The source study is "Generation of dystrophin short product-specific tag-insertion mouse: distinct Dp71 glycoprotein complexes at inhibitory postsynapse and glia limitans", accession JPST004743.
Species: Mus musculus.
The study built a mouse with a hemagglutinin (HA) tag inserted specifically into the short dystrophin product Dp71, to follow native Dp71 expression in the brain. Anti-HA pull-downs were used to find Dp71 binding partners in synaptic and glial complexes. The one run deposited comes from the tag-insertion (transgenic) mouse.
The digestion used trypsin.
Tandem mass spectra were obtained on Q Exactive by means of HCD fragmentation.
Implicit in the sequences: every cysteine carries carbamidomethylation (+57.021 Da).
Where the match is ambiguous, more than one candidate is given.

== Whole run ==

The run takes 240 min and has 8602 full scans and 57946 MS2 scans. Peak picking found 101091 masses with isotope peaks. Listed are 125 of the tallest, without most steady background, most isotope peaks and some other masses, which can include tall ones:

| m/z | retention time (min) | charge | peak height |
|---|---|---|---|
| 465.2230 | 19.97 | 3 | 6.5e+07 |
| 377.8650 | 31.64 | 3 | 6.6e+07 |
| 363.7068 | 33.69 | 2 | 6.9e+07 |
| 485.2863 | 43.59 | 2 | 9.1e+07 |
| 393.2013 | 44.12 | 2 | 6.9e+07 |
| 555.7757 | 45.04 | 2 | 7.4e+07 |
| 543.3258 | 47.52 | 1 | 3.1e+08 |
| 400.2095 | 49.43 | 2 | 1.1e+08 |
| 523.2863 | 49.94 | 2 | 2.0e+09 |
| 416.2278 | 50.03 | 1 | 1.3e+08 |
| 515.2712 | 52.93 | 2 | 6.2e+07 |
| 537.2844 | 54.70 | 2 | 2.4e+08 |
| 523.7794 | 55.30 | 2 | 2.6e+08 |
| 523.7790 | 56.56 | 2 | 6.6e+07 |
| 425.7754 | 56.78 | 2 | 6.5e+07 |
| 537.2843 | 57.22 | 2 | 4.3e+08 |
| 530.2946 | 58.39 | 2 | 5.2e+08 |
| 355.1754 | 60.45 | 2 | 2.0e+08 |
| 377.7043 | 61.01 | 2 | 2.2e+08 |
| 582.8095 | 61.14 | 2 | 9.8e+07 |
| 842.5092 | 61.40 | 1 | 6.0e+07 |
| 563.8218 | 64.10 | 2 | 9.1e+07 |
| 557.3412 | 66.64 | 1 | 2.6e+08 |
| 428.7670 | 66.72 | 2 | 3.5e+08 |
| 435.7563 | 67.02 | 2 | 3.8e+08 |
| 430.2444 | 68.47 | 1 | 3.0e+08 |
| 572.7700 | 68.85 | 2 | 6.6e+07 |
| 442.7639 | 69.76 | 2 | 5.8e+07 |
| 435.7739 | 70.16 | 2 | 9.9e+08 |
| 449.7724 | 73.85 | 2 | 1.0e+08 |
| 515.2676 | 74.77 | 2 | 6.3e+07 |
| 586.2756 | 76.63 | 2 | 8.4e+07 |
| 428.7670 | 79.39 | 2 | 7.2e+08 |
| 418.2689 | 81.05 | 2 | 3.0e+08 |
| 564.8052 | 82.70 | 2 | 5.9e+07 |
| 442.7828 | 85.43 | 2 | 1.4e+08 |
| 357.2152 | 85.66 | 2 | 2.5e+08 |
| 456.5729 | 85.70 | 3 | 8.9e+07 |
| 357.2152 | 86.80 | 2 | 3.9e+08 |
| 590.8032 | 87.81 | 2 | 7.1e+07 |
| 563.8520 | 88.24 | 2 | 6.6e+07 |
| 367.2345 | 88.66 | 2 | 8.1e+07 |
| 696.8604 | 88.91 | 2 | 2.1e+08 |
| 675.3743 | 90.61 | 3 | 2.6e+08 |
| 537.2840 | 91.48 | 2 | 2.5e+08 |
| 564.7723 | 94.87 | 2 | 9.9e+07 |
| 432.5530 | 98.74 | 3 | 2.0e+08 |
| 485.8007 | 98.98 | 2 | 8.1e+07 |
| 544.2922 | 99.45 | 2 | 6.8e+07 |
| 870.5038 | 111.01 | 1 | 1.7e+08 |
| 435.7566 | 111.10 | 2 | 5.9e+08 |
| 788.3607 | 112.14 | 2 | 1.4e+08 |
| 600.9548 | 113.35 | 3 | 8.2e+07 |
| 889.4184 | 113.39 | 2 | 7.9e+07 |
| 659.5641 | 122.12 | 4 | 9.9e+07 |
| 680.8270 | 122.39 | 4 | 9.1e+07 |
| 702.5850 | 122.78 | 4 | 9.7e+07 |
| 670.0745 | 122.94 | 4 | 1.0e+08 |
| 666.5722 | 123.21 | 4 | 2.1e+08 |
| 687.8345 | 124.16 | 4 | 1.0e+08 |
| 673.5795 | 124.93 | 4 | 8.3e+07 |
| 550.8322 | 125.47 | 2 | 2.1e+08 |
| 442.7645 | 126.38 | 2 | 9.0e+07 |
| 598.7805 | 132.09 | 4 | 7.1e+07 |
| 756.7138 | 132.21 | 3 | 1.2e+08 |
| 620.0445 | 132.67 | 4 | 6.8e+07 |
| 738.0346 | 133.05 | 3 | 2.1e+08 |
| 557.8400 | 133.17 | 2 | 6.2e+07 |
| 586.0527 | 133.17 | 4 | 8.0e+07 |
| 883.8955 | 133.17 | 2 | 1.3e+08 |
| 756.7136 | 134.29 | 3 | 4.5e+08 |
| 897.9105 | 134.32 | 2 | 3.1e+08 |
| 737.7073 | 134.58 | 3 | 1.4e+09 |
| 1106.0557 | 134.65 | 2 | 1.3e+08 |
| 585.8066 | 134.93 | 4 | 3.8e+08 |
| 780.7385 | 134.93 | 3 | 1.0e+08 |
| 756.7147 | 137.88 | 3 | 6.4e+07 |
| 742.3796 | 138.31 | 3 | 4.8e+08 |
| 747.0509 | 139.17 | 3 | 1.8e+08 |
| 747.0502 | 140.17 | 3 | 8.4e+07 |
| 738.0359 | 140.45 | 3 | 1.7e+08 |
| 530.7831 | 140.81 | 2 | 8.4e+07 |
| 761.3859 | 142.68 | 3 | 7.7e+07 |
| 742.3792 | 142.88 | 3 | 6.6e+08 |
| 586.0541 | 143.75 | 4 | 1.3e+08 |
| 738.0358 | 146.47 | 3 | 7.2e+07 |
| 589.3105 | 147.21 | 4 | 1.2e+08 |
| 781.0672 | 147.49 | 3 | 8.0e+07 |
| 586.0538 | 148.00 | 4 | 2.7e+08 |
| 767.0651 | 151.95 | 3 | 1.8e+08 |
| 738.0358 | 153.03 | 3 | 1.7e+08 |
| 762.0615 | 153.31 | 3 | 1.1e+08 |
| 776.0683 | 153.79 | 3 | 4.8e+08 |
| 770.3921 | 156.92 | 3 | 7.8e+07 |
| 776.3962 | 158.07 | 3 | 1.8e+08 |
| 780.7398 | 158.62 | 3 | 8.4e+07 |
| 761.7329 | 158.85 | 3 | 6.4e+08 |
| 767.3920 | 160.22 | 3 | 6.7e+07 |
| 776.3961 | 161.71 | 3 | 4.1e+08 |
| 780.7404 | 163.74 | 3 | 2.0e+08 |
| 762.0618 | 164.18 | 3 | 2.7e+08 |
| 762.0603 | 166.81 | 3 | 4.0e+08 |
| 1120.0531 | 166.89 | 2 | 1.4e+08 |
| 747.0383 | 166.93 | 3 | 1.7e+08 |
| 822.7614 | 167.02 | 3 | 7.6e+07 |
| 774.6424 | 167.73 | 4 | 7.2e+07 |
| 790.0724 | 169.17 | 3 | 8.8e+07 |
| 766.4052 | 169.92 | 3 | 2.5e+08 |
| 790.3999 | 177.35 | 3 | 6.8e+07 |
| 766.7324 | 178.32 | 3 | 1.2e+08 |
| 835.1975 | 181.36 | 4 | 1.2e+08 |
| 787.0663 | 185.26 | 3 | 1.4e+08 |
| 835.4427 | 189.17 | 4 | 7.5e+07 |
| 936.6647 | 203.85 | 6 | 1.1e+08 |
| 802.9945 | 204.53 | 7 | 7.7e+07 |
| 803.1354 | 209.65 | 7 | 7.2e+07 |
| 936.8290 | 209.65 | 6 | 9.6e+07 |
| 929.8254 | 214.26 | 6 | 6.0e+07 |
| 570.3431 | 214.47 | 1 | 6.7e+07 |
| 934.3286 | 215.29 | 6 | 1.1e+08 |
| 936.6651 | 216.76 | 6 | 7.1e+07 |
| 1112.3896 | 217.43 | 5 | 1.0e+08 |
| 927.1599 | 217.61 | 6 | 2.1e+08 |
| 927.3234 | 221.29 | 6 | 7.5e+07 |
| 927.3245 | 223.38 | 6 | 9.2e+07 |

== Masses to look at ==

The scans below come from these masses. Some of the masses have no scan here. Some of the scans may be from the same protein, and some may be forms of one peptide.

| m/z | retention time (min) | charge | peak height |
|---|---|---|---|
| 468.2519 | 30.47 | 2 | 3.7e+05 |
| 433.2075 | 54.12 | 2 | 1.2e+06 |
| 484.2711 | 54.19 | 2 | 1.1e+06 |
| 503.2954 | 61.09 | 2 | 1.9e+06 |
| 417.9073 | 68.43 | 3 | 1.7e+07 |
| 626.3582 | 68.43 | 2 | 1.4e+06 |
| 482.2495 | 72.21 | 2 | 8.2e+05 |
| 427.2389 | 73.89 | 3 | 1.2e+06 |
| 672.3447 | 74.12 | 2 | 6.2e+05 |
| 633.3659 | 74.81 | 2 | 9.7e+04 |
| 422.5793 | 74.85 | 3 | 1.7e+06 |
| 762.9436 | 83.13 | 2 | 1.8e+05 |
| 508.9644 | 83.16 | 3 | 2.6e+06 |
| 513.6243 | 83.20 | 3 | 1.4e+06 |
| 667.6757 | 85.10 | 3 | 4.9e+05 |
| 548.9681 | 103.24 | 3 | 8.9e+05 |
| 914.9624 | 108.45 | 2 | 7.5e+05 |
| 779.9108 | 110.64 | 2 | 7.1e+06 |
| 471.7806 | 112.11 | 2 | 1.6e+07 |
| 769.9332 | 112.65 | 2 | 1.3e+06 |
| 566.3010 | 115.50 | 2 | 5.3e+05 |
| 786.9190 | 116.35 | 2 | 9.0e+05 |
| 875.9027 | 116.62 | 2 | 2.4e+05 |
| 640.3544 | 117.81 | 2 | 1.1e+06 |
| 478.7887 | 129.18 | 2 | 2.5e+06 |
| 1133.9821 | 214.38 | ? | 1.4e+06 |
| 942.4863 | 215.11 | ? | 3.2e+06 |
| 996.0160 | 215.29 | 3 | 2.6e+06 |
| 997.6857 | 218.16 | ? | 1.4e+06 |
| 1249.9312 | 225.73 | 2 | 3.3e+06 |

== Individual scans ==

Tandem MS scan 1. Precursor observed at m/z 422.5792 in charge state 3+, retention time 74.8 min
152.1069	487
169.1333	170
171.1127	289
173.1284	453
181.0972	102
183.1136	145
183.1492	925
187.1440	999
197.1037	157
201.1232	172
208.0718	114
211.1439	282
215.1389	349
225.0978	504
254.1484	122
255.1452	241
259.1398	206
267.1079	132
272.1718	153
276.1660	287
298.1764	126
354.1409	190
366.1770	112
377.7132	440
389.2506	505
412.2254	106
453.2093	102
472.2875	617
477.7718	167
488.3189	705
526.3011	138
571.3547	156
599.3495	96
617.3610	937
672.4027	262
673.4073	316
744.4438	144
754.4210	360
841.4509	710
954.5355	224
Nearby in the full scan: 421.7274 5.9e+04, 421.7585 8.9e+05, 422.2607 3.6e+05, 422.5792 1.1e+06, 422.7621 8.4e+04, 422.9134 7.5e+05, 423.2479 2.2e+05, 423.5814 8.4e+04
Suggested sequence: LTPLSHEVISR[+14.0157] (90%)
From: Eukaryotic translation initiation factor 2 subunit 3, X-linked (Eif2s3x, Q9Z0N1)
Ion assignments:
  173.1284 int(LS-CO)
  183.1136 int(LS-H2O)
  183.1492 int(PL-CO)
  187.1440 a2+
  197.1037 int(SH-CO)
  201.1232 int(LS)
  211.1439 int(PL)
  215.1389 b2+
  225.0978 int(SH)
  259.1398 y2-NH3+
  267.1079 int(HE)
  276.1660 y2+
  298.1764 int(PLS)
  354.1409 int(SHE)
  366.1770 int(HEV)
  377.7132 y6++
  389.2506 y3+
  412.2254 y7-H2O++
  453.2093 int(SHEV)
  477.7718 y8++
  488.3189 y4+
  526.3011 y9++
  599.3495 y5-H2O+
  617.3610 y5+
  754.4210 y6+
  841.4509 y7+
  954.5355 y8+

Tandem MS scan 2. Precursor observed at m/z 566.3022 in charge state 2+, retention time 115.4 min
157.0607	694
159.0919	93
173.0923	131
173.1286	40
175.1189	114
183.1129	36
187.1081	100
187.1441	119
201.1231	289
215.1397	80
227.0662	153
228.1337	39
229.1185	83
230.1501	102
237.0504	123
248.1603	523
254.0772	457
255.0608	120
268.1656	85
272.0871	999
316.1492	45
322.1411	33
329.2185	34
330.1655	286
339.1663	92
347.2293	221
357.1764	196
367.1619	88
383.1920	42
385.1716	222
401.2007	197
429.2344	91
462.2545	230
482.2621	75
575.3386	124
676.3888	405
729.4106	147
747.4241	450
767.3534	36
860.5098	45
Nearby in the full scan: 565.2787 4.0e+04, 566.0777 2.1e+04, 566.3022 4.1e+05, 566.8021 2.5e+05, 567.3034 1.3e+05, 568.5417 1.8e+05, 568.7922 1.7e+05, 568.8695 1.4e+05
Suggested sequence: [+27.9949]-QDLATLDVTK (85%) / something else (15%)
From: Eukaryotic translation initiation factor 2 subunit 3, X-linked (Eif2s3x, Q9Z0N1) (or a close relative)
Ion assignments:
  157.0607 b1+
  173.0923 int(AT)
  173.1286 int(VT-CO)
  183.1129 int(VT-H2O)
  187.1441 int(TL-CO)
  201.1231 int(VT)
  215.1397 int(TL)
  229.1185 int(DL)
  230.1501 y2-H2O+
  248.1603 y2+
  254.0772 b2-H2O+
  255.0608 b2-NH3+
  272.0871 b2+
  316.1492 int(DVT)
  329.2185 y3-H2O+
  330.1655 int(TLD)
  347.2293 y3+
  357.1764 a3+
  367.1619 b3-H2O+
  385.1716 b3+
  401.2007 int(DLAT)
  429.2344 int(TLDV)
  462.2545 y4+
  575.3386 y5+
  676.3888 y6+
  729.4106 y7-H2O+
  747.4241 y7+
  767.3534 b7-H2O+
  860.5098 y8+

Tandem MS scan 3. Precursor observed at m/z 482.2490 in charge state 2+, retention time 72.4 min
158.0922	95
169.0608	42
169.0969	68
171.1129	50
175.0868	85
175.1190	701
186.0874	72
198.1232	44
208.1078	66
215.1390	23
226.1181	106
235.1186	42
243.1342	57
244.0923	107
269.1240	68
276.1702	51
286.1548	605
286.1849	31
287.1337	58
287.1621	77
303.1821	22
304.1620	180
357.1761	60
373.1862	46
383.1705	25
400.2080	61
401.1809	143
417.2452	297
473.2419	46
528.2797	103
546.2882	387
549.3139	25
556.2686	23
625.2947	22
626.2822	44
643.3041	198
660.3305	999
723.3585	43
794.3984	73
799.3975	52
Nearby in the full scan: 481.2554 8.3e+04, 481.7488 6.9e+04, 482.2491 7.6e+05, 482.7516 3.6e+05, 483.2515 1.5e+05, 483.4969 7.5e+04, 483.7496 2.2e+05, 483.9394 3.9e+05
Suggested sequence: [+27.9949]-FKNELER (85%) / something else (15%)
From: Eukaryotic translation initiation factor 2 subunit 3, X-linked (Eif2s3x, Q9Z0N1) (or a close relative)
Ion assignments:
  158.0922 y1-NH3+
  175.1190 y1+
  215.1390 int(EL-CO)
  243.1342 int(EL)
  244.0923 int(NE)
  276.1702 a2+
  286.1548 b2-H2O+
  304.1620 b2+
  357.1761 int(NEL)
  401.1809 b3-NH3+
  417.2452 y3+
  473.2419 p-H2O++
  528.2797 y4-H2O+
  546.2882 y4+
  643.3041 b5-NH3+
  660.3305 b5+

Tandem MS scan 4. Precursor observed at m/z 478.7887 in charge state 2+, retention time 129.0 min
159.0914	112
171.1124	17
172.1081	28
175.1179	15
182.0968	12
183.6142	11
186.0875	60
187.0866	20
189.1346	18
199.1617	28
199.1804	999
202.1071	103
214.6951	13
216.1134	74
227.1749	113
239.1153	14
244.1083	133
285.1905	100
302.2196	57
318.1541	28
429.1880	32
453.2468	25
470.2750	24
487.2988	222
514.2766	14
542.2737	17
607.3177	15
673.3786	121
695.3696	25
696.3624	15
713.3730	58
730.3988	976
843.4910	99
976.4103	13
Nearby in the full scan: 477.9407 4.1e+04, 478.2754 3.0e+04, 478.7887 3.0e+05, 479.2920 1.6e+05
Suggested sequence: LIGWGQIR[+14.0157] (90%)
From: Eukaryotic translation initiation factor 2 subunit 3, X-linked (Eif2s3x, Q9Z0N1) (or a close relative)
Ion assignments:
  159.0914 W immonium
  171.1124 int(IG)
  172.1081 y1-NH3+
  186.0875 int(GQ)
  189.1346 y1+
  199.1804 a2+
  216.1134 int(GW-CO)
  227.1749 b2+
  244.1083 int(GW)
  285.1905 y2-NH3+
  302.2196 y2+
  429.1880 int(GWGQ)
  470.2750 b4+
  487.2988 y4+
  673.3786 y5+
  713.3730 y6-NH3+
  730.3988 y6+
  843.4910 y7+

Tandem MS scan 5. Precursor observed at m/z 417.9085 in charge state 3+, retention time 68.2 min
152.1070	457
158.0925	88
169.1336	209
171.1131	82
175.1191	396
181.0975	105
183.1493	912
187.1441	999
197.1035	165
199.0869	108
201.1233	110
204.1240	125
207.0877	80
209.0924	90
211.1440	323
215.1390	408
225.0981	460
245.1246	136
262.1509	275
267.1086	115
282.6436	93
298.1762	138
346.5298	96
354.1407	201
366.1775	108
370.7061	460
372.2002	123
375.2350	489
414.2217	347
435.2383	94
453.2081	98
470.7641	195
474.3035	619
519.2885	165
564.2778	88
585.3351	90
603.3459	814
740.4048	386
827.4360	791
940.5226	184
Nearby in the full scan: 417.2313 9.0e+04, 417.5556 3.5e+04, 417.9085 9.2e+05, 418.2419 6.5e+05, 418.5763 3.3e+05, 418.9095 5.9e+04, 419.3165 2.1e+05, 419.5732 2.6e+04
Compared with scan 1, the neutral mass is about 14.01 Da lighter. The peaks in common include that scan's b2+. Shifted by that mass: scan 1's y2+ to 262.1509, y3+ to 375.2350, y4+ to 474.3035, y5+ to 603.3459, y6+ to 740.4048.
Suggested sequence: LTPLSHEVISR (99%)
From: Eukaryotic translation initiation factor 2 subunit 3, X-linked (Eif2s3x, Q9Z0N1)
Ion assignments:
  158.0925 y1-NH3+
  175.1191 y1+
  183.1493 int(PL-CO)
  187.1441 a2+
  197.1035 int(SH-CO)
  201.1233 int(LS)
  207.0877 int(SH-H2O)
  211.1440 int(PL)
  215.1390 b2+
  225.0981 int(SH)
  245.1246 y2-NH3+
  262.1509 y2+
  267.1086 int(HE)
  298.1762 int(PLS)
  346.5298 y9+++
  354.1407 int(SHE)
  366.1775 int(HEV)
  370.7061 y6++
  375.2350 y3+
  414.2217 y7++
  435.2383 int(PLSH)
  453.2081 int(SHEV)
  470.7641 y8++
  474.3035 y4+
  519.2885 y9++
  564.2778 int(PLSHE)
  585.3351 y5-H2O+
  603.3459 y5+
  740.4048 y6+
  827.4360 y7+
  940.5226 y8+

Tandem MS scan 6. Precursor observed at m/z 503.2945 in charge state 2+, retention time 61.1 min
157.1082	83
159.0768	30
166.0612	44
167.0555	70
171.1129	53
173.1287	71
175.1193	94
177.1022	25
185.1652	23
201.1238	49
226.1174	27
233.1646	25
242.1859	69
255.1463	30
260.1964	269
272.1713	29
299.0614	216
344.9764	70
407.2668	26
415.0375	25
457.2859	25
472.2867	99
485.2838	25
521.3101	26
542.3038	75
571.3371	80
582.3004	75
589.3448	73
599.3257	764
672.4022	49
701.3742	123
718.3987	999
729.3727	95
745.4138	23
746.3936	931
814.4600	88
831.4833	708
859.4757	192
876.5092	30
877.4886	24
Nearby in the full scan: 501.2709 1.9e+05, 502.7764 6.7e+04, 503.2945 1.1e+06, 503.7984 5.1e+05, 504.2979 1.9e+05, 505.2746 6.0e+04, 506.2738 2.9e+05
Suggested sequence: RQSLGGFLK (99%)
From: Breast carcinoma-amplified sequence 1 homolog (Bcas1, Q80YN3)
Ion assignments:
  171.1129 int(LG)
  173.1287 int(SL-CO)
  201.1238 int(SL)
  242.1859 y2-H2O+
  260.1964 y2+
  407.2668 y3+
  457.2859 a4+
  485.2838 b4+
  521.3101 y5+
  542.3038 b5+
  582.3004 b6-NH3+
  599.3257 b6+
  718.3987 a7+
  729.3727 b7-NH3+
  746.3936 b7+
  831.4833 a8+
  859.4757 b8+

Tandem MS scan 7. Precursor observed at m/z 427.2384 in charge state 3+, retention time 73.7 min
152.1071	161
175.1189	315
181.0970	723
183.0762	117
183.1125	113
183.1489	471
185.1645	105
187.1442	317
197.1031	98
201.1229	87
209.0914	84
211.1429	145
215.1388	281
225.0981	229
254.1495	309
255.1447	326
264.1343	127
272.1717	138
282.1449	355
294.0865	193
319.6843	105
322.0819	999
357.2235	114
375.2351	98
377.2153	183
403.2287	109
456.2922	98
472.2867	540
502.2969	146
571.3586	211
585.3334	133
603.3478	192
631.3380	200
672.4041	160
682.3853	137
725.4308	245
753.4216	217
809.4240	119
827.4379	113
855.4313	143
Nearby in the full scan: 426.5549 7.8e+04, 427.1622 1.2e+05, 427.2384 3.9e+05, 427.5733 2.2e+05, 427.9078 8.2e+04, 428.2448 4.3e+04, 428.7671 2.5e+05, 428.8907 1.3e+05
Compared with scan 5, the neutral mass is about 27.99 Da heavier. Recurring here: that scan's y1+, y3+, y5+ and y7+.
Suggested sequence: [+27.9949]-LTPLSHEVISR (50%) / LTPLS[+27.9949]HEVISR (15%) / LTPLSHEVIS[+27.9949]R (15%) / something else (20%)
From: Eukaryotic translation initiation factor 2 subunit 3, X-linked (Eif2s3x, Q9Z0N1)
Ion assignments under the best match:
  175.1189 y1+
  215.1388 a2+
  357.2235 y3-H2O+
  375.2351 y3+
  456.2922 y4-H2O+
  585.3334 y5-H2O+
  603.3478 y5+
  809.4240 y7-H2O+
  827.4379 y7+

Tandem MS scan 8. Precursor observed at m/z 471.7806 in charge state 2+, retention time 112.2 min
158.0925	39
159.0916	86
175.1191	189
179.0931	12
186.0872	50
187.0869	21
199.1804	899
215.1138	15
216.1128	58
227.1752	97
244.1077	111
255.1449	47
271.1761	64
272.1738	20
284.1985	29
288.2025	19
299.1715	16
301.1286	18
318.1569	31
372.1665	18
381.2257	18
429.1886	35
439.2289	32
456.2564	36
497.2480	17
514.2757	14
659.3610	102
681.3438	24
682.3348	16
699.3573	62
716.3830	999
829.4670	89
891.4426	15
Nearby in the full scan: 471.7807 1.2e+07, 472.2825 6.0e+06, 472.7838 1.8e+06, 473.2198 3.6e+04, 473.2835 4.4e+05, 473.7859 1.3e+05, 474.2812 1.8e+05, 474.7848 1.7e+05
Compared with scan 4, the neutral mass is about 14.02 Da lighter. Recurring here: scan 4's b2+. Moved by the same mass: scan 4's y1+ to 175.1191, y2+ to 288.2025, y5+ to 659.3610, y6+ to 716.3830, y7+ to 829.4670.
Suggested sequence: LIGWGQIR (99%)
From: Eukaryotic translation initiation factor 2 subunit 3, X-linked (Eif2s3x, Q9Z0N1) (or a close relative)
Ion assignments:
  158.0925 y1-NH3+
  159.0916 W immonium
  175.1191 y1+
  186.0872 int(GQ)
  199.1804 a2+
  216.1128 int(GW-CO)
  227.1752 b2+
  244.1077 int(GW)
  271.1761 y2-NH3+
  284.1985 b3+
  288.2025 y2+
  299.1715 int(GQI)
  301.1286 int(GWG)
  372.1665 int(WGQ)
  429.1886 int(GWGQ)
  456.2564 y4-NH3+
  659.3610 y5+
  699.3573 y6-NH3+
  716.3830 y6+
  829.4670 y7+

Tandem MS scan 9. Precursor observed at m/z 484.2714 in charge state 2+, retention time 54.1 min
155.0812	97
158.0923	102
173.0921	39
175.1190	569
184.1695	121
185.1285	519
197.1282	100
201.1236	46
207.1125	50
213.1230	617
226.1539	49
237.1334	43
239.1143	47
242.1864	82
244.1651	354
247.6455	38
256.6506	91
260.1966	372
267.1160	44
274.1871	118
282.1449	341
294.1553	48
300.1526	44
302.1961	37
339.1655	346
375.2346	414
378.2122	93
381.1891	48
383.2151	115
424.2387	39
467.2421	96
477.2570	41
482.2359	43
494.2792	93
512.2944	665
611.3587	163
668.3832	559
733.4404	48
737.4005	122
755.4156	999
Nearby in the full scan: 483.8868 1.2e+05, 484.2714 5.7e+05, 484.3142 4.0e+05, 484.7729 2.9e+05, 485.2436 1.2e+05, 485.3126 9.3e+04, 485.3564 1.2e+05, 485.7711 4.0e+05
Suggested sequence: [+27.9949]-AISGVHTVR (85%) / something else (15%)
From: Eukaryotic translation initiation factor 2 subunit 3, X-linked (Eif2s3x, Q9Z0N1) (or a close relative)
Ion assignments:
  158.0923 y1-NH3+
  175.1190 y1+
  185.1285 a2+
  201.1236 int(IS)
  213.1230 b2+
  237.1334 int(VH)
  239.1143 int(HT)
  247.6455 y4-H2O++
  256.6506 y4++
  274.1871 y2+
  282.1449 b3-H2O+
  294.1553 int(GVH)
  300.1526 b3+
  339.1655 b4-H2O+
  375.2346 y3+
  378.2122 y7++
  381.1891 int(SGVH)
  494.2792 y4-H2O+
  512.2944 y4+
  611.3587 y5+
  668.3832 y6+
  737.4005 y7-H2O+
  755.4156 y7+

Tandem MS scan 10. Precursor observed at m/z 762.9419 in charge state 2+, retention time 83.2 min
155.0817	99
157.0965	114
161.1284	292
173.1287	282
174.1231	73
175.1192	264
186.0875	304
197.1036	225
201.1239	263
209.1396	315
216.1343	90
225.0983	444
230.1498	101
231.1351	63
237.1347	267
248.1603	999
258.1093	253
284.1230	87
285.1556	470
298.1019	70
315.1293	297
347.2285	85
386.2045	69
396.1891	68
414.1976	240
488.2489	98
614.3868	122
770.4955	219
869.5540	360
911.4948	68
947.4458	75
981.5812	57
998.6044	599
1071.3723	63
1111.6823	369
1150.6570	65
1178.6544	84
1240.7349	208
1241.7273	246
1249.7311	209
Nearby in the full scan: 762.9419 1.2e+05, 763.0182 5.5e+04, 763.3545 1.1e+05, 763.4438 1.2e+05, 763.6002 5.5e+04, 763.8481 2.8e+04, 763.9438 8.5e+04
Suggested sequence: unassigned

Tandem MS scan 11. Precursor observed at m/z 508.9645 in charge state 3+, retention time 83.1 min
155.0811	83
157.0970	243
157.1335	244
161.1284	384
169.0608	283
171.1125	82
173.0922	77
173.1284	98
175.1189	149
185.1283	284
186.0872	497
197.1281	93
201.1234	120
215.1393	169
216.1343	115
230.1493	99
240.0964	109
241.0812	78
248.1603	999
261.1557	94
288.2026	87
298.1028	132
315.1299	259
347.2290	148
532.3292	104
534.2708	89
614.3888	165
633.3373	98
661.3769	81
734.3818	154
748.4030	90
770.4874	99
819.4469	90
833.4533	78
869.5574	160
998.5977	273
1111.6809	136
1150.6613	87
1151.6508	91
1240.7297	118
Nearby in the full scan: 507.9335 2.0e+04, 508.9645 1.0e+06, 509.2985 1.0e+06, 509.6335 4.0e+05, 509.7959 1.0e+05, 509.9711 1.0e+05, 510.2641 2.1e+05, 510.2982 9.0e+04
Suggested sequence: not identified

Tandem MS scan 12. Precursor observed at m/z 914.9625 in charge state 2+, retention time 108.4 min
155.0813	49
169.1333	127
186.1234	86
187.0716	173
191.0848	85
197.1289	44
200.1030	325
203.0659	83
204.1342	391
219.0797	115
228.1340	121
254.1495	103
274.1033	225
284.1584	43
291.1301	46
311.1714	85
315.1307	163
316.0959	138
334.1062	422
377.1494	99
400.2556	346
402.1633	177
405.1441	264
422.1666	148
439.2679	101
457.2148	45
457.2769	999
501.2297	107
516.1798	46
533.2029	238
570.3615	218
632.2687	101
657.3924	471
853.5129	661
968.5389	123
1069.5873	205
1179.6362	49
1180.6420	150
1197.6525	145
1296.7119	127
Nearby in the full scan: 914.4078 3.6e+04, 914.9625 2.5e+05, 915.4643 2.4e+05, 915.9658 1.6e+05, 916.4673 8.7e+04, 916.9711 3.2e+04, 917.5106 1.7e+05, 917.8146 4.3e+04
Suggested sequence: MSDAQVQTDPVSIGPVGK (99%)
From: Breast carcinoma-amplified sequence 1 homolog (Bcas1, Q80YN3)
Ion assignments:
  155.0813 int(GP)
  169.1333 int(PV-CO)
  186.1234 y2-H2O+
  187.0716 int(DA)
  191.0848 a2+
  197.1289 int(PV)
  200.1030 int(AQ)
  203.0659 int(SD)
  204.1342 y2+
  219.0797 b2+
  228.1340 int(QV)
  254.1495 int(GPV)
  274.1033 int(SDA)
  284.1584 int(PVS)
  311.1714 int(GPVG)
  315.1307 int(DAQ)
  316.0959 b3-H2O+
  334.1062 b3+
  377.1494 a4+
  400.2556 y4+
  402.1633 int(SDAQ)
  405.1441 b4+
  457.2769 y5+
  516.1798 b5-NH3+
  533.2029 b5+
  570.3615 y6+
  632.2687 b6+
  657.3924 y7+
  853.5129 y9+
  968.5389 y10+
  1069.5873 y11+
  1179.6362 y12-H2O+
  1197.6525 y12+
  1296.7119 y13+

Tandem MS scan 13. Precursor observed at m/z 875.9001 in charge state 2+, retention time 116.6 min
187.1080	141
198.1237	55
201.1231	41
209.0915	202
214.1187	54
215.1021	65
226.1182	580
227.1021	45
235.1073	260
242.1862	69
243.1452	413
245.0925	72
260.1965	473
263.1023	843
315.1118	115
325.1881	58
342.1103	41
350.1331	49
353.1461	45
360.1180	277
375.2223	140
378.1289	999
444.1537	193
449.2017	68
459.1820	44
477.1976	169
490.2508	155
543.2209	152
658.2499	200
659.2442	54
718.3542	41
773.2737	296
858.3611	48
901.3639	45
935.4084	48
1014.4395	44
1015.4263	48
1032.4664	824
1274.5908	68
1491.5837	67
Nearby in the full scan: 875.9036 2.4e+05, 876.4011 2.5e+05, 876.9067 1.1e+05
Suggested sequence: [+27.9949]-SFDVNKPGCEVDDLK (80%) / S[+27.9949]FDVNKPGCEVDDLK (10%)
From: Eukaryotic translation initiation factor 2 subunit 3, X-linked (Eif2s3x, Q9Z0N1) (or a close relative)
Ion assignments under the best match:
  187.1080 int(DV-CO)
  214.1187 int(VN)
  215.1021 int(DV)
  235.1073 a2+
  242.1862 y2-H2O+
  243.1452 int(NK)
  245.0925 b2-H2O+
  260.1965 y2+
  263.1023 b2+
  315.1118 int(PGC)
  350.1331 a3+
  360.1180 b3-H2O+
  375.2223 y3+
  378.1289 b3+
  444.1537 int(PGCE)
  449.2017 a4+
  459.1820 b4-H2O+
  477.1976 b4+
  490.2508 y4+
  543.2209 int(PGCEV)
  658.2499 int(PGCEVD)
  718.3542 y6+
  935.4084 y8+
  1015.4263 b9-H2O+
  1032.4664 y9+
  1274.5908 y11+

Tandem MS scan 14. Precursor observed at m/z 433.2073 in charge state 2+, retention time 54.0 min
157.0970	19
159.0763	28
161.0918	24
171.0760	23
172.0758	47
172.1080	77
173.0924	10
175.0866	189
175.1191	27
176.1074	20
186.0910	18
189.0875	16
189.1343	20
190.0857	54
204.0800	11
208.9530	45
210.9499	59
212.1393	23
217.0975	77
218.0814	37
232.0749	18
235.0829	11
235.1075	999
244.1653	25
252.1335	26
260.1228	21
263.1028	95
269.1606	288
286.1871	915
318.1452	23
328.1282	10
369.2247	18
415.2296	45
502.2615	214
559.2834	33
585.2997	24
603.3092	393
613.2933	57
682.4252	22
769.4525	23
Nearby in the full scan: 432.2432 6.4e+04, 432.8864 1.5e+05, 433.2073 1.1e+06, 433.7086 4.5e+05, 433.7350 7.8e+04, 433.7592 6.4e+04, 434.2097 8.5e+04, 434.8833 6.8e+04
Suggested sequence: DFTSEPR[+14.0157] (90%)
From: Eukaryotic translation initiation factor 2 subunit 3, X-linked (Eif2s3x, Q9Z0N1) (or a close relative)
Ion assignments:
  161.0918 int(TS-CO)
  171.0760 int(TS-H2O)
  172.1080 y1-NH3+
  189.0875 int(TS)
  189.1343 y1+
  235.1075 a2+
  263.1028 b2+
  269.1606 y2-NH3+
  286.1871 y2+
  415.2296 y3+
  502.2615 y4+
  585.2997 y5-H2O+
  603.3092 y5+

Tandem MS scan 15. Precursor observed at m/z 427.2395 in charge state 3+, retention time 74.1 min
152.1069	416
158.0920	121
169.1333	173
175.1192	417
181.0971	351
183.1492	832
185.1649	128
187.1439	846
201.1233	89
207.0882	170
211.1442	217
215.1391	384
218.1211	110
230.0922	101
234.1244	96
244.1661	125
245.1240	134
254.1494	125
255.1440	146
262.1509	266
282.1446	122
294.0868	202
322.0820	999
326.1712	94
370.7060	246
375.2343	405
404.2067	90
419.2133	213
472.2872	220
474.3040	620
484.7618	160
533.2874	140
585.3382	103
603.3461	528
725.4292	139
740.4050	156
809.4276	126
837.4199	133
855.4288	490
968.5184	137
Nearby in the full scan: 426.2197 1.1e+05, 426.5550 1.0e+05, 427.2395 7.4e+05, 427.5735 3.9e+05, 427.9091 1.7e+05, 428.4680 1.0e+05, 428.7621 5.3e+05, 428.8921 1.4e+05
Against scan 5, this peptide measures about 27.99 Da heavier. The peaks in common include that scan's b2+, y1+, y2+, y3+, y4+, y5+, y6+ and y6++. Shifted by that mass, divided by the ion's charge: scan 5's y7+ to 855.4288, y8+ to 968.5184, y8++ to 484.7618, y9++ to 533.2874.
Suggested sequence: LTPLS[+27.9949]HEVISR (90%)
From: Eukaryotic translation initiation factor 2 subunit 3, X-linked (Eif2s3x, Q9Z0N1)
Ion assignments:
  158.0920 y1-NH3+
  175.1192 y1+
  183.1492 int(PL-CO)
  187.1439 a2+
  201.1233 int(IS)
  211.1442 int(PL)
  215.1391 b2+
  245.1240 y2-NH3+
  262.1509 y2+
  326.1712 int(PLS[+27.9949])
  370.7060 y6++
  375.2343 y3+
  419.2133 y7-H2O++
  474.3040 y4+
  484.7618 y8++
  533.2874 y9++
  585.3382 y5-H2O+
  603.3461 y5+
  740.4050 y6+
  837.4199 y7-H2O+
  855.4288 y7+
  968.5184 y8+

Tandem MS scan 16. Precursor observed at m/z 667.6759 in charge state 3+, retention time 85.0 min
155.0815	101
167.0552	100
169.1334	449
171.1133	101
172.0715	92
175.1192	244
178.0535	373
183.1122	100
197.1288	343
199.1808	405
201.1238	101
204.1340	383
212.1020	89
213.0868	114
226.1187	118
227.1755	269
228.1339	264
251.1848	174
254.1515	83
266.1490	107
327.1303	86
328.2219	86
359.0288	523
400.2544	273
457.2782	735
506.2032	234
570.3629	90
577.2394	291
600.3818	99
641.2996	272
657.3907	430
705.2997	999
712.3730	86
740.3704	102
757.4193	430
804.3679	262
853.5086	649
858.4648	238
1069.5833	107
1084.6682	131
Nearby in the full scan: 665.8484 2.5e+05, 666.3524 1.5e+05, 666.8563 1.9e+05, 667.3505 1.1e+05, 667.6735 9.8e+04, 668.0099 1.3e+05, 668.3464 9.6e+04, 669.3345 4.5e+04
Compared with scan 12, this peptide measures about 172.10 Da heavier. Recurring here: that scan's y2+, y4+, y5+, y6+, y7+, y9+ and y11+. Shifted by that mass: that scan's b3+ to 506.2032 (b4+ here), b4+ to 577.2394 (b5+ here), b5+ to 705.2997 (b6+ here), b6+ to 804.3679 (b7+ here).
Suggested sequence: RM[+15.9949]SDAQVQTDPVSIGPVGK (99%)
From: Breast carcinoma-amplified sequence 1 homolog (Bcas1, Q80YN3)
Ion assignments:
  155.0815 int(GP)
  169.1334 int(PV-CO)
  171.1133 int(IG)
  183.1122 int(SI-H2O)
  197.1288 int(PV)
  201.1238 int(SI)
  204.1340 y2+
  213.0868 int(DP)
  228.1339 int(QV)
  254.1515 int(GPV)
  400.2544 y4+
  457.2782 y5+
  506.2032 b4+
  570.3629 y6+
  577.2394 b5+
  641.2996 b6-CH4SO+
  657.3907 y7+
  705.2997 b6+
  740.3704 b7-CH4SO+
  804.3679 b7+
  853.5086 y9+
  1069.5833 y11+

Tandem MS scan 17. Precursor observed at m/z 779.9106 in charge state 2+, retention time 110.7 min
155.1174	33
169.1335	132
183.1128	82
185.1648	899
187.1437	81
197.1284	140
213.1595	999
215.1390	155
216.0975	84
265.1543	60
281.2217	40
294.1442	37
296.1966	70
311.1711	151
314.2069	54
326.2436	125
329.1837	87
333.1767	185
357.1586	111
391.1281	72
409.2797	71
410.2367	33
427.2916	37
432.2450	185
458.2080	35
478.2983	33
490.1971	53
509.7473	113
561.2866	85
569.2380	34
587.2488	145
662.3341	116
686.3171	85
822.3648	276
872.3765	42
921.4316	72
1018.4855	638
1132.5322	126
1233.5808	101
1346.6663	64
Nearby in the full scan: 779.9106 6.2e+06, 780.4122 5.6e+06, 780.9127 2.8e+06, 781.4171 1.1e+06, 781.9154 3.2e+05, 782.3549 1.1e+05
Suggested sequence: IVLTNPVCTEVGEK (99%)
From: Eukaryotic translation initiation factor 2 subunit 3, X-linked (Eif2s3x, Q9Z0N1) (or a close relative)
Ion assignments:
  169.1335 int(PV-CO)
  185.1648 a2+
  187.1437 int(LT-CO)
  197.1284 int(PV)
  213.1595 b2+
  215.1390 int(LT)
  216.0975 int(TN)
  296.1966 int(VLT-H2O)
  311.1711 int(NPV)
  314.2069 int(VLT)
  326.2436 b3+
  329.1837 int(LTN)
  333.1767 y3+
  357.1586 int(PVC)
  391.1281 int(CTE)
  409.2797 b4-H2O+
  427.2916 b4+
  432.2450 y4+
  458.2080 int(PVCT)
  490.1971 int(VCTE)
  509.7473 y9++
  561.2866 y5+
  587.2488 int(PVCTE)
  662.3341 y6+
  686.3171 int(PVCTEV)
  822.3648 y7+
  921.4316 y8+
  1018.4855 y9+
  1132.5322 y10+
  1233.5808 y11+
  1346.6663 y12+

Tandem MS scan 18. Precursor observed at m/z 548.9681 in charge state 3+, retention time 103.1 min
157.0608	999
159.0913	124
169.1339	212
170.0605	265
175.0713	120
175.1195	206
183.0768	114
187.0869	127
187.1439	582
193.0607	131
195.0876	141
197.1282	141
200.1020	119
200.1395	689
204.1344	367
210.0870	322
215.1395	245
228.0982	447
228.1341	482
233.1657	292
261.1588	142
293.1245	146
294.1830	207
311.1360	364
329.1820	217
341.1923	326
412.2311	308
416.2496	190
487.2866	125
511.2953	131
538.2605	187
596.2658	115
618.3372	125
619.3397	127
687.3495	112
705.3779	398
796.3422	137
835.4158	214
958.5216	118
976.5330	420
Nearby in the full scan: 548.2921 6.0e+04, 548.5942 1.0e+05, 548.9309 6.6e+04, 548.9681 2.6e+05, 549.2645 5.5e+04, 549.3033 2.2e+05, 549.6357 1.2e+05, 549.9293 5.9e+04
Suggested sequence: [+27.9949]-QATINIGTIGHVAHGK (90%)
From: Eukaryotic translation initiation factor 2 subunit 3, X-linked (Eif2s3x, Q9Z0N1) (or a close relative)
Ion assignments:
  157.0608 b1+
  187.1439 int(TI-CO)
  195.0876 int(GH)
  197.1282 int(TI-H2O)
  200.1020 a2+
  200.1395 int(IN-CO)
  204.1344 y2+
  210.0870 b2-H2O+
  215.1395 int(TI)
  228.0982 b2+
  228.1341 int(IN)
  311.1360 b3-H2O+
  329.1820 int(TIN)
  341.1923 y3+
  412.2311 y4+
  511.2953 y5+
  538.2605 b5-H2O+
  705.3779 y7+
  958.5216 y10-H2O+
  976.5330 y10+

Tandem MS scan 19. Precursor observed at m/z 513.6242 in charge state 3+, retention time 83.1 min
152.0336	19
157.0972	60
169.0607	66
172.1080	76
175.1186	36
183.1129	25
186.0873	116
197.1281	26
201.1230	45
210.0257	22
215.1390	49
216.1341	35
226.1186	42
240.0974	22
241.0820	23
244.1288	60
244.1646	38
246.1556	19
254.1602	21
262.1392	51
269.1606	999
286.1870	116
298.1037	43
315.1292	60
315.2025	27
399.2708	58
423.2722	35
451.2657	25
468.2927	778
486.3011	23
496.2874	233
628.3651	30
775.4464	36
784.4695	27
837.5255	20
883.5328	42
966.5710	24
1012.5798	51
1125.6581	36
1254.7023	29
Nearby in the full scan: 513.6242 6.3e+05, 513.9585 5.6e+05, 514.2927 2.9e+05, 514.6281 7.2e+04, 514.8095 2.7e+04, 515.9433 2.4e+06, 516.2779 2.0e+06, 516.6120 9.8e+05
Suggested sequence: VGQEIEVRPGIVS[+27.9949]K (40%) / something else (60%)
From: Eukaryotic translation initiation factor 2 subunit 3, X-linked (Eif2s3x, Q9Z0N1) (or a close relative), if the peptide is right
Ion assignments:
  157.0972 b2+
  244.1288 y2-H2O+
  262.1392 y2+
  628.3651 y6+
  784.4695 y7+
  883.5328 y8+
  1012.5798 y9+
  1125.6581 y10+
  1254.7023 y11+

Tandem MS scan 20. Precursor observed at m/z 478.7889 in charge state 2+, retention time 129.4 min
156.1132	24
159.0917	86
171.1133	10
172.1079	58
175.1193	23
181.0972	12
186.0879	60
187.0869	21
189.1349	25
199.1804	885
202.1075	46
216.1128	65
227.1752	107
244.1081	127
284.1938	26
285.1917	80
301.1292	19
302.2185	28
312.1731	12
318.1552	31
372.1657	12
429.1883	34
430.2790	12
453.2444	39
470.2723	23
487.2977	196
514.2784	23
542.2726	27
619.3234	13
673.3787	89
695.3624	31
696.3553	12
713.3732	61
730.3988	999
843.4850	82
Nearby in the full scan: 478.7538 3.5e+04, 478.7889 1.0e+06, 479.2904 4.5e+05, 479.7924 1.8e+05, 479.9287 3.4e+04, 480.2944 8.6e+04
The same precursor as scan 4 and at about the same time. Shared peaks include that scan's b2+, b4+, y1+, y2+, y4+, y5+, y6+ and y7+.
Suggested sequence: LIGWGQIR[+14.0157] (90%)
From: Eukaryotic translation initiation factor 2 subunit 3, X-linked (Eif2s3x, Q9Z0N1) (or a close relative)
Ion assignments:
  159.0917 W immonium
  171.1133 int(IG)
  172.1079 y1-NH3+
  186.0879 int(GQ)
  189.1349 y1+
  199.1804 a2+
  216.1128 int(GW-CO)
  227.1752 b2+
  244.1081 int(GW)
  284.1938 b3+
  285.1917 y2-NH3+
  301.1292 int(GWG)
  302.2185 y2+
  372.1657 int(WGQ)
  429.1883 int(GWGQ)
  430.2790 y3+
  470.2723 b4+
  487.2977 y4+
  673.3787 y5+
  713.3732 y6-NH3+
  730.3988 y6+
  843.4850 y7+

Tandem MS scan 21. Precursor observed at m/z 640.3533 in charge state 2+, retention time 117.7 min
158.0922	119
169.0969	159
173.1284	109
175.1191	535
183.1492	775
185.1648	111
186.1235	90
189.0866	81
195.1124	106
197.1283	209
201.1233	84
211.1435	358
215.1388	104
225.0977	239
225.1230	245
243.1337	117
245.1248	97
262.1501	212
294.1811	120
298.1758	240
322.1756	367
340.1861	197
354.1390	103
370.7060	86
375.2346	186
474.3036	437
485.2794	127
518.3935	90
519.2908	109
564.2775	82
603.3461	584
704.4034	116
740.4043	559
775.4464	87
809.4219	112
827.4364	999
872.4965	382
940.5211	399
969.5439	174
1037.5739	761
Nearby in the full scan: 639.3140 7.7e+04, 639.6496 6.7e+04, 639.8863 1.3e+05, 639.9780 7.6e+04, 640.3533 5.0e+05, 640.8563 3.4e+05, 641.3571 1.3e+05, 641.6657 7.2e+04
The same neutral mass as scan 15, at another charge, but 44 min later. A modification may sit on another residue here, which would move the fragments between the two sites. The peaks in common include scan 15's y1+, y2+, y3+, y4+, y5+, y6+ and y6++.
Suggested sequence: [+27.9949]-LTPLSHEVISR (90%)
From: Eukaryotic translation initiation factor 2 subunit 3, X-linked (Eif2s3x, Q9Z0N1)
Ion assignments:
  158.0922 y1-NH3+
  173.1284 int(LS-CO)
  175.1191 y1+
  183.1492 int(PL-CO)
  201.1233 int(LS)
  211.1435 int(PL)
  215.1388 a2+
  225.0977 int(SH)
  225.1230 b2-H2O+
  243.1337 b2+
  245.1248 y2-NH3+
  262.1501 y2+
  298.1758 int(PLS)
  322.1756 b3-H2O+
  340.1861 b3+
  354.1390 int(SHE)
  370.7060 y6++
  375.2346 y3+
  474.3036 y4+
  519.2908 y9++
  564.2775 int(PLSHE)
  603.3461 y5+
  740.4043 y6+
  809.4219 y7-H2O+
  827.4364 y7+
  940.5211 y8+
  1037.5739 y9+

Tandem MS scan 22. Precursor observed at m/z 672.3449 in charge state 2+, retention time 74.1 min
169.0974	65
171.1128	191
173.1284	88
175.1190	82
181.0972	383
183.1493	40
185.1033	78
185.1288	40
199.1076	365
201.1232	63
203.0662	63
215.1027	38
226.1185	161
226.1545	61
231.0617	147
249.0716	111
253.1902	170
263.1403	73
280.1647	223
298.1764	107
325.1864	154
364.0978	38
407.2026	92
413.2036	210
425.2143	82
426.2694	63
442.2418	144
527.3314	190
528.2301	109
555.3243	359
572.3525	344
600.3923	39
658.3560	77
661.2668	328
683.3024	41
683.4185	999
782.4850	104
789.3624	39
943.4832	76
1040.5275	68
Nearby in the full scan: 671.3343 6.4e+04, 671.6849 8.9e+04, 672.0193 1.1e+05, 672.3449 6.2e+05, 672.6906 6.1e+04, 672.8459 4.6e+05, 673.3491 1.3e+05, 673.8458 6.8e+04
Suggested sequence: [+27.9949]-RGVTIKPTVDDD (90%)
From: Eukaryotic translation initiation factor 2 subunit 3, X-linked (Eif2s3x, Q9Z0N1)
Ion assignments:
  185.1033 b1+
  231.0617 y2-H2O+
  249.0716 y2+
  280.1647 int(PTV-H2O)
  298.1764 int(PTV)
  364.0978 y3+
  413.2036 int(PTVD)
  425.2143 b4-NH3+
  426.2694 int(KPTV)
  442.2418 b4+
  527.3314 a5+
  528.2301 int(PTVDD)
  555.3243 b5+
  661.2668 y6+
  683.4185 b6+
  789.3624 y7+

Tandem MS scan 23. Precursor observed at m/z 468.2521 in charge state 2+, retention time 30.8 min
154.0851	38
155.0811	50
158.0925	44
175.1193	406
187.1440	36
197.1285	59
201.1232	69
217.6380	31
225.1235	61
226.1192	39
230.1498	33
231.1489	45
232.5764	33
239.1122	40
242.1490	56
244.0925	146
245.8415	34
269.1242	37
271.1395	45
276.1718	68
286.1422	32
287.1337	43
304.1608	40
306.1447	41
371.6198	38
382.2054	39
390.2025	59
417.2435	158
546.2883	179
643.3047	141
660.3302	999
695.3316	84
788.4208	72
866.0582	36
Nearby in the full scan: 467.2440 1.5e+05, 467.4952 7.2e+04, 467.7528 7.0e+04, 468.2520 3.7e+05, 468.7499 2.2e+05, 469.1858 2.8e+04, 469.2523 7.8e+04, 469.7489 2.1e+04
Relative to scan 3, the neutral mass is about 27.99 Da lighter. Recurring here: scan 3's y1+, y3+ and y4+. Moved by the same mass: scan 3's b2+ to 276.1718.
Suggested sequence: FKNELER (99%)
From: Eukaryotic translation initiation factor 2 subunit 3, X-linked (Eif2s3x, Q9Z0N1) (or a close relative)
Ion assignments:
  158.0925 y1-NH3+
  175.1193 y1+
  244.0925 int(NE)
  276.1718 b2+
  287.1337 y2-NH3+
  304.1608 y2+
  417.2435 y3+
  546.2883 y4+
  643.3047 y5-NH3+
  660.3302 y5+
  788.4208 y6+

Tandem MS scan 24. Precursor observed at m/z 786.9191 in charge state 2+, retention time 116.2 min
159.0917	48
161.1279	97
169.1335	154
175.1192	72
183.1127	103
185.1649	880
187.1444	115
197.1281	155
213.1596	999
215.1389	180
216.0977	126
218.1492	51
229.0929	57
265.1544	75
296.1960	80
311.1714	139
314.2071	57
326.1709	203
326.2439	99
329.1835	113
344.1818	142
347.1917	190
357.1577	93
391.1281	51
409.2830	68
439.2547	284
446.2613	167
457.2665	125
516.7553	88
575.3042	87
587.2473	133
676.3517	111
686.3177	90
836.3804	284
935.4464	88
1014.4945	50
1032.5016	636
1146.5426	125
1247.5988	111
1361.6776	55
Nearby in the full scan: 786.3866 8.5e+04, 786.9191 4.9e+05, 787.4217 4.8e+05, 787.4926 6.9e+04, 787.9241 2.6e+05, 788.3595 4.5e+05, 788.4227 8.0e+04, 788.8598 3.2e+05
Suggested sequence: IVLTNPVCTEVGEK[+14.0157] (45%) / IVLTNPVCTEVGE[+14.0157]K (45%)
From: Eukaryotic translation initiation factor 2 subunit 3, X-linked (Eif2s3x, Q9Z0N1) (or a close relative)
Ion assignments under the best match:
  161.1279 y1+
  169.1335 int(PV-CO)
  185.1649 a2+
  187.1444 int(LT-CO)
  197.1281 int(PV)
  213.1596 b2+
  215.1389 int(LT)
  216.0977 int(TN)
  296.1960 int(VLT-H2O)
  311.1714 int(NPV)
  314.2071 int(VLT)
  326.2439 b3+
  329.1835 y3-H2O+
  347.1917 y3+
  357.1577 int(PVC)
  391.1281 int(CTE)
  409.2830 b4-H2O+
  446.2613 y4+
  516.7553 y9++
  575.3042 y5+
  587.2473 int(PVCTE)
  676.3517 y6+
  686.3177 int(PVCTEV)
  836.3804 y7+
  935.4464 y8+
  1014.4945 y9-H2O+
  1032.5016 y9+
  1146.5426 y10+
  1247.5988 y11+

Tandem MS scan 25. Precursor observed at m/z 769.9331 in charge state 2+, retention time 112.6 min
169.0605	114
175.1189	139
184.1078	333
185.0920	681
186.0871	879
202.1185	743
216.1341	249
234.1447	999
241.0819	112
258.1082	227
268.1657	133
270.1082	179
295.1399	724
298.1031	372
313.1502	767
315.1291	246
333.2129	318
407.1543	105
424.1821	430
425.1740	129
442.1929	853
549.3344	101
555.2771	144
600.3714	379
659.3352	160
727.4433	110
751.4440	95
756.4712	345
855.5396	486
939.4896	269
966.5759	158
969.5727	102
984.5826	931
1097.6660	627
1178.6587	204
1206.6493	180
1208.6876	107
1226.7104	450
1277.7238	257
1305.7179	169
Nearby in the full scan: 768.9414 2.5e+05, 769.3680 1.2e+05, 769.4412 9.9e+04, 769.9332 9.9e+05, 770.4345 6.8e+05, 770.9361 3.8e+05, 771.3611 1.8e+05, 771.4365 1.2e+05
Suggested sequence: [+27.9949]-VGQEIEVRPGIVSK (90%)
From: Eukaryotic translation initiation factor 2 subunit 3, X-linked (Eif2s3x, Q9Z0N1) (or a close relative)
Ion assignments:
  185.0920 b2+
  186.0871 int(GQ)
  216.1341 y2-H2O+
  234.1447 y2+
  258.1082 int(QE)
  268.1657 int(PGI)
  295.1399 b3-H2O+
  313.1502 b3+
  315.1291 int(GQE)
  333.2129 y3+
  424.1821 b4-H2O+
  442.1929 b4+
  549.3344 y10++
  555.2771 b5+
  600.3714 y6+
  756.4712 y7+
  855.5396 y8+
  939.4896 b8+
  966.5759 y9-H2O+
  984.5826 y9+
  1097.6660 y10+
  1178.6587 a11+
  1206.6493 b11+
  1226.7104 y11+
  1277.7238 a12+
  1305.7179 b12+

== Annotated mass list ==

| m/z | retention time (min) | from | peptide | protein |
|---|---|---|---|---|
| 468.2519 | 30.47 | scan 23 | FKNELER | Eif2s3x (or a close relative) |
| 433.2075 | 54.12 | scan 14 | DFTSEPR[+14.0157] | Eif2s3x (or a close relative) |
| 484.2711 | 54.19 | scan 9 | [+27.9949]-AISGVHTVR | Eif2s3x (or a close relative) |
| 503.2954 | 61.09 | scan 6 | RQSLGGFLK | Bcas1 |
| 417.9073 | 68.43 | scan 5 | LTPLSHEVISR | Eif2s3x |
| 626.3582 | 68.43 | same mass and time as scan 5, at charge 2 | LTPLSHEVISR | Eif2s3x |
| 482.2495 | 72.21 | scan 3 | [+27.9949]-FKNELER | Eif2s3x (or a close relative) |
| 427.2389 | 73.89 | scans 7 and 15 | LTPLS[+27.9949]HEVISR | Eif2s3x |
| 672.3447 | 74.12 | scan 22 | [+27.9949]-RGVTIKPTVDDD | Eif2s3x |
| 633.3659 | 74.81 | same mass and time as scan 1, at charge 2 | LTPLSHEVISR[+14.0157] | Eif2s3x |
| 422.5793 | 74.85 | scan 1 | LTPLSHEVISR[+14.0157] | Eif2s3x |
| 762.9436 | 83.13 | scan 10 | no label | - |
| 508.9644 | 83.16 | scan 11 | no label | - |
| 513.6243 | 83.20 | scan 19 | VGQEIEVRPGIVS[+27.9949]K (only a guess) | Eif2s3x (or a close relative), if the peptide is right |
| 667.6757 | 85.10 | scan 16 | RM[+15.9949]SDAQVQTDPVSIGPVGK | Bcas1 |
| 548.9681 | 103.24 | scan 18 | [+27.9949]-QATINIGTIGHVAHGK | Eif2s3x (or a close relative) |
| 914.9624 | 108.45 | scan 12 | MSDAQVQTDPVSIGPVGK | Bcas1 |
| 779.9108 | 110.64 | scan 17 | IVLTNPVCTEVGEK | Eif2s3x (or a close relative) |
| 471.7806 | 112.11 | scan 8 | LIGWGQIR | Eif2s3x (or a close relative) |
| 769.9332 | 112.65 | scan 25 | [+27.9949]-VGQEIEVRPGIVSK | Eif2s3x (or a close relative) |
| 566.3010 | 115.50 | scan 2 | [+27.9949]-QDLATLDVTK | Eif2s3x (or a close relative) |
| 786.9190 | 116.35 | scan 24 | IVLTNPVCTEVGEK[+14.0157] (site uncertain) | Eif2s3x (or a close relative) |
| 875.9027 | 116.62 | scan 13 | [+27.9949]-SFDVNKPGCEVDDLK (site uncertain) | Eif2s3x (or a close relative) |
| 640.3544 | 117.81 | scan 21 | [+27.9949]-LTPLSHEVISR | Eif2s3x |
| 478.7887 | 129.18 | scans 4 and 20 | LIGWGQIR[+14.0157] | Eif2s3x (or a close relative) |
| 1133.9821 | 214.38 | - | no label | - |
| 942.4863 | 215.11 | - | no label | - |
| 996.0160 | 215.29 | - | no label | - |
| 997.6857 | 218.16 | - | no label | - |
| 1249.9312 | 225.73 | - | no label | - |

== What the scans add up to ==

- Scans 1, 2, 3, 4, 5, 7, 8, 9, 13, 14, 15, 17, 18, 20, 21, 22, 23, 24 and 25: 11 peptides of Eukaryotic translation initiation factor 2 subunit 3, X-linked (Eif2s3x, Q9Z0N1). These scans cover residues 18-54, 60-75, 249-255, 261-275, 290-303, 427-440 and 453-472 of its 472 residues. 9 of the peptides could also come from a close relative. Scan 19 may belong here too.
- Scans 6, 12 and 16: 3 peptides of Breast carcinoma-amplified sequence 1 homolog (Bcas1, Q80YN3). These scans cover residues 599-607 and 613-631 of its 633 residues.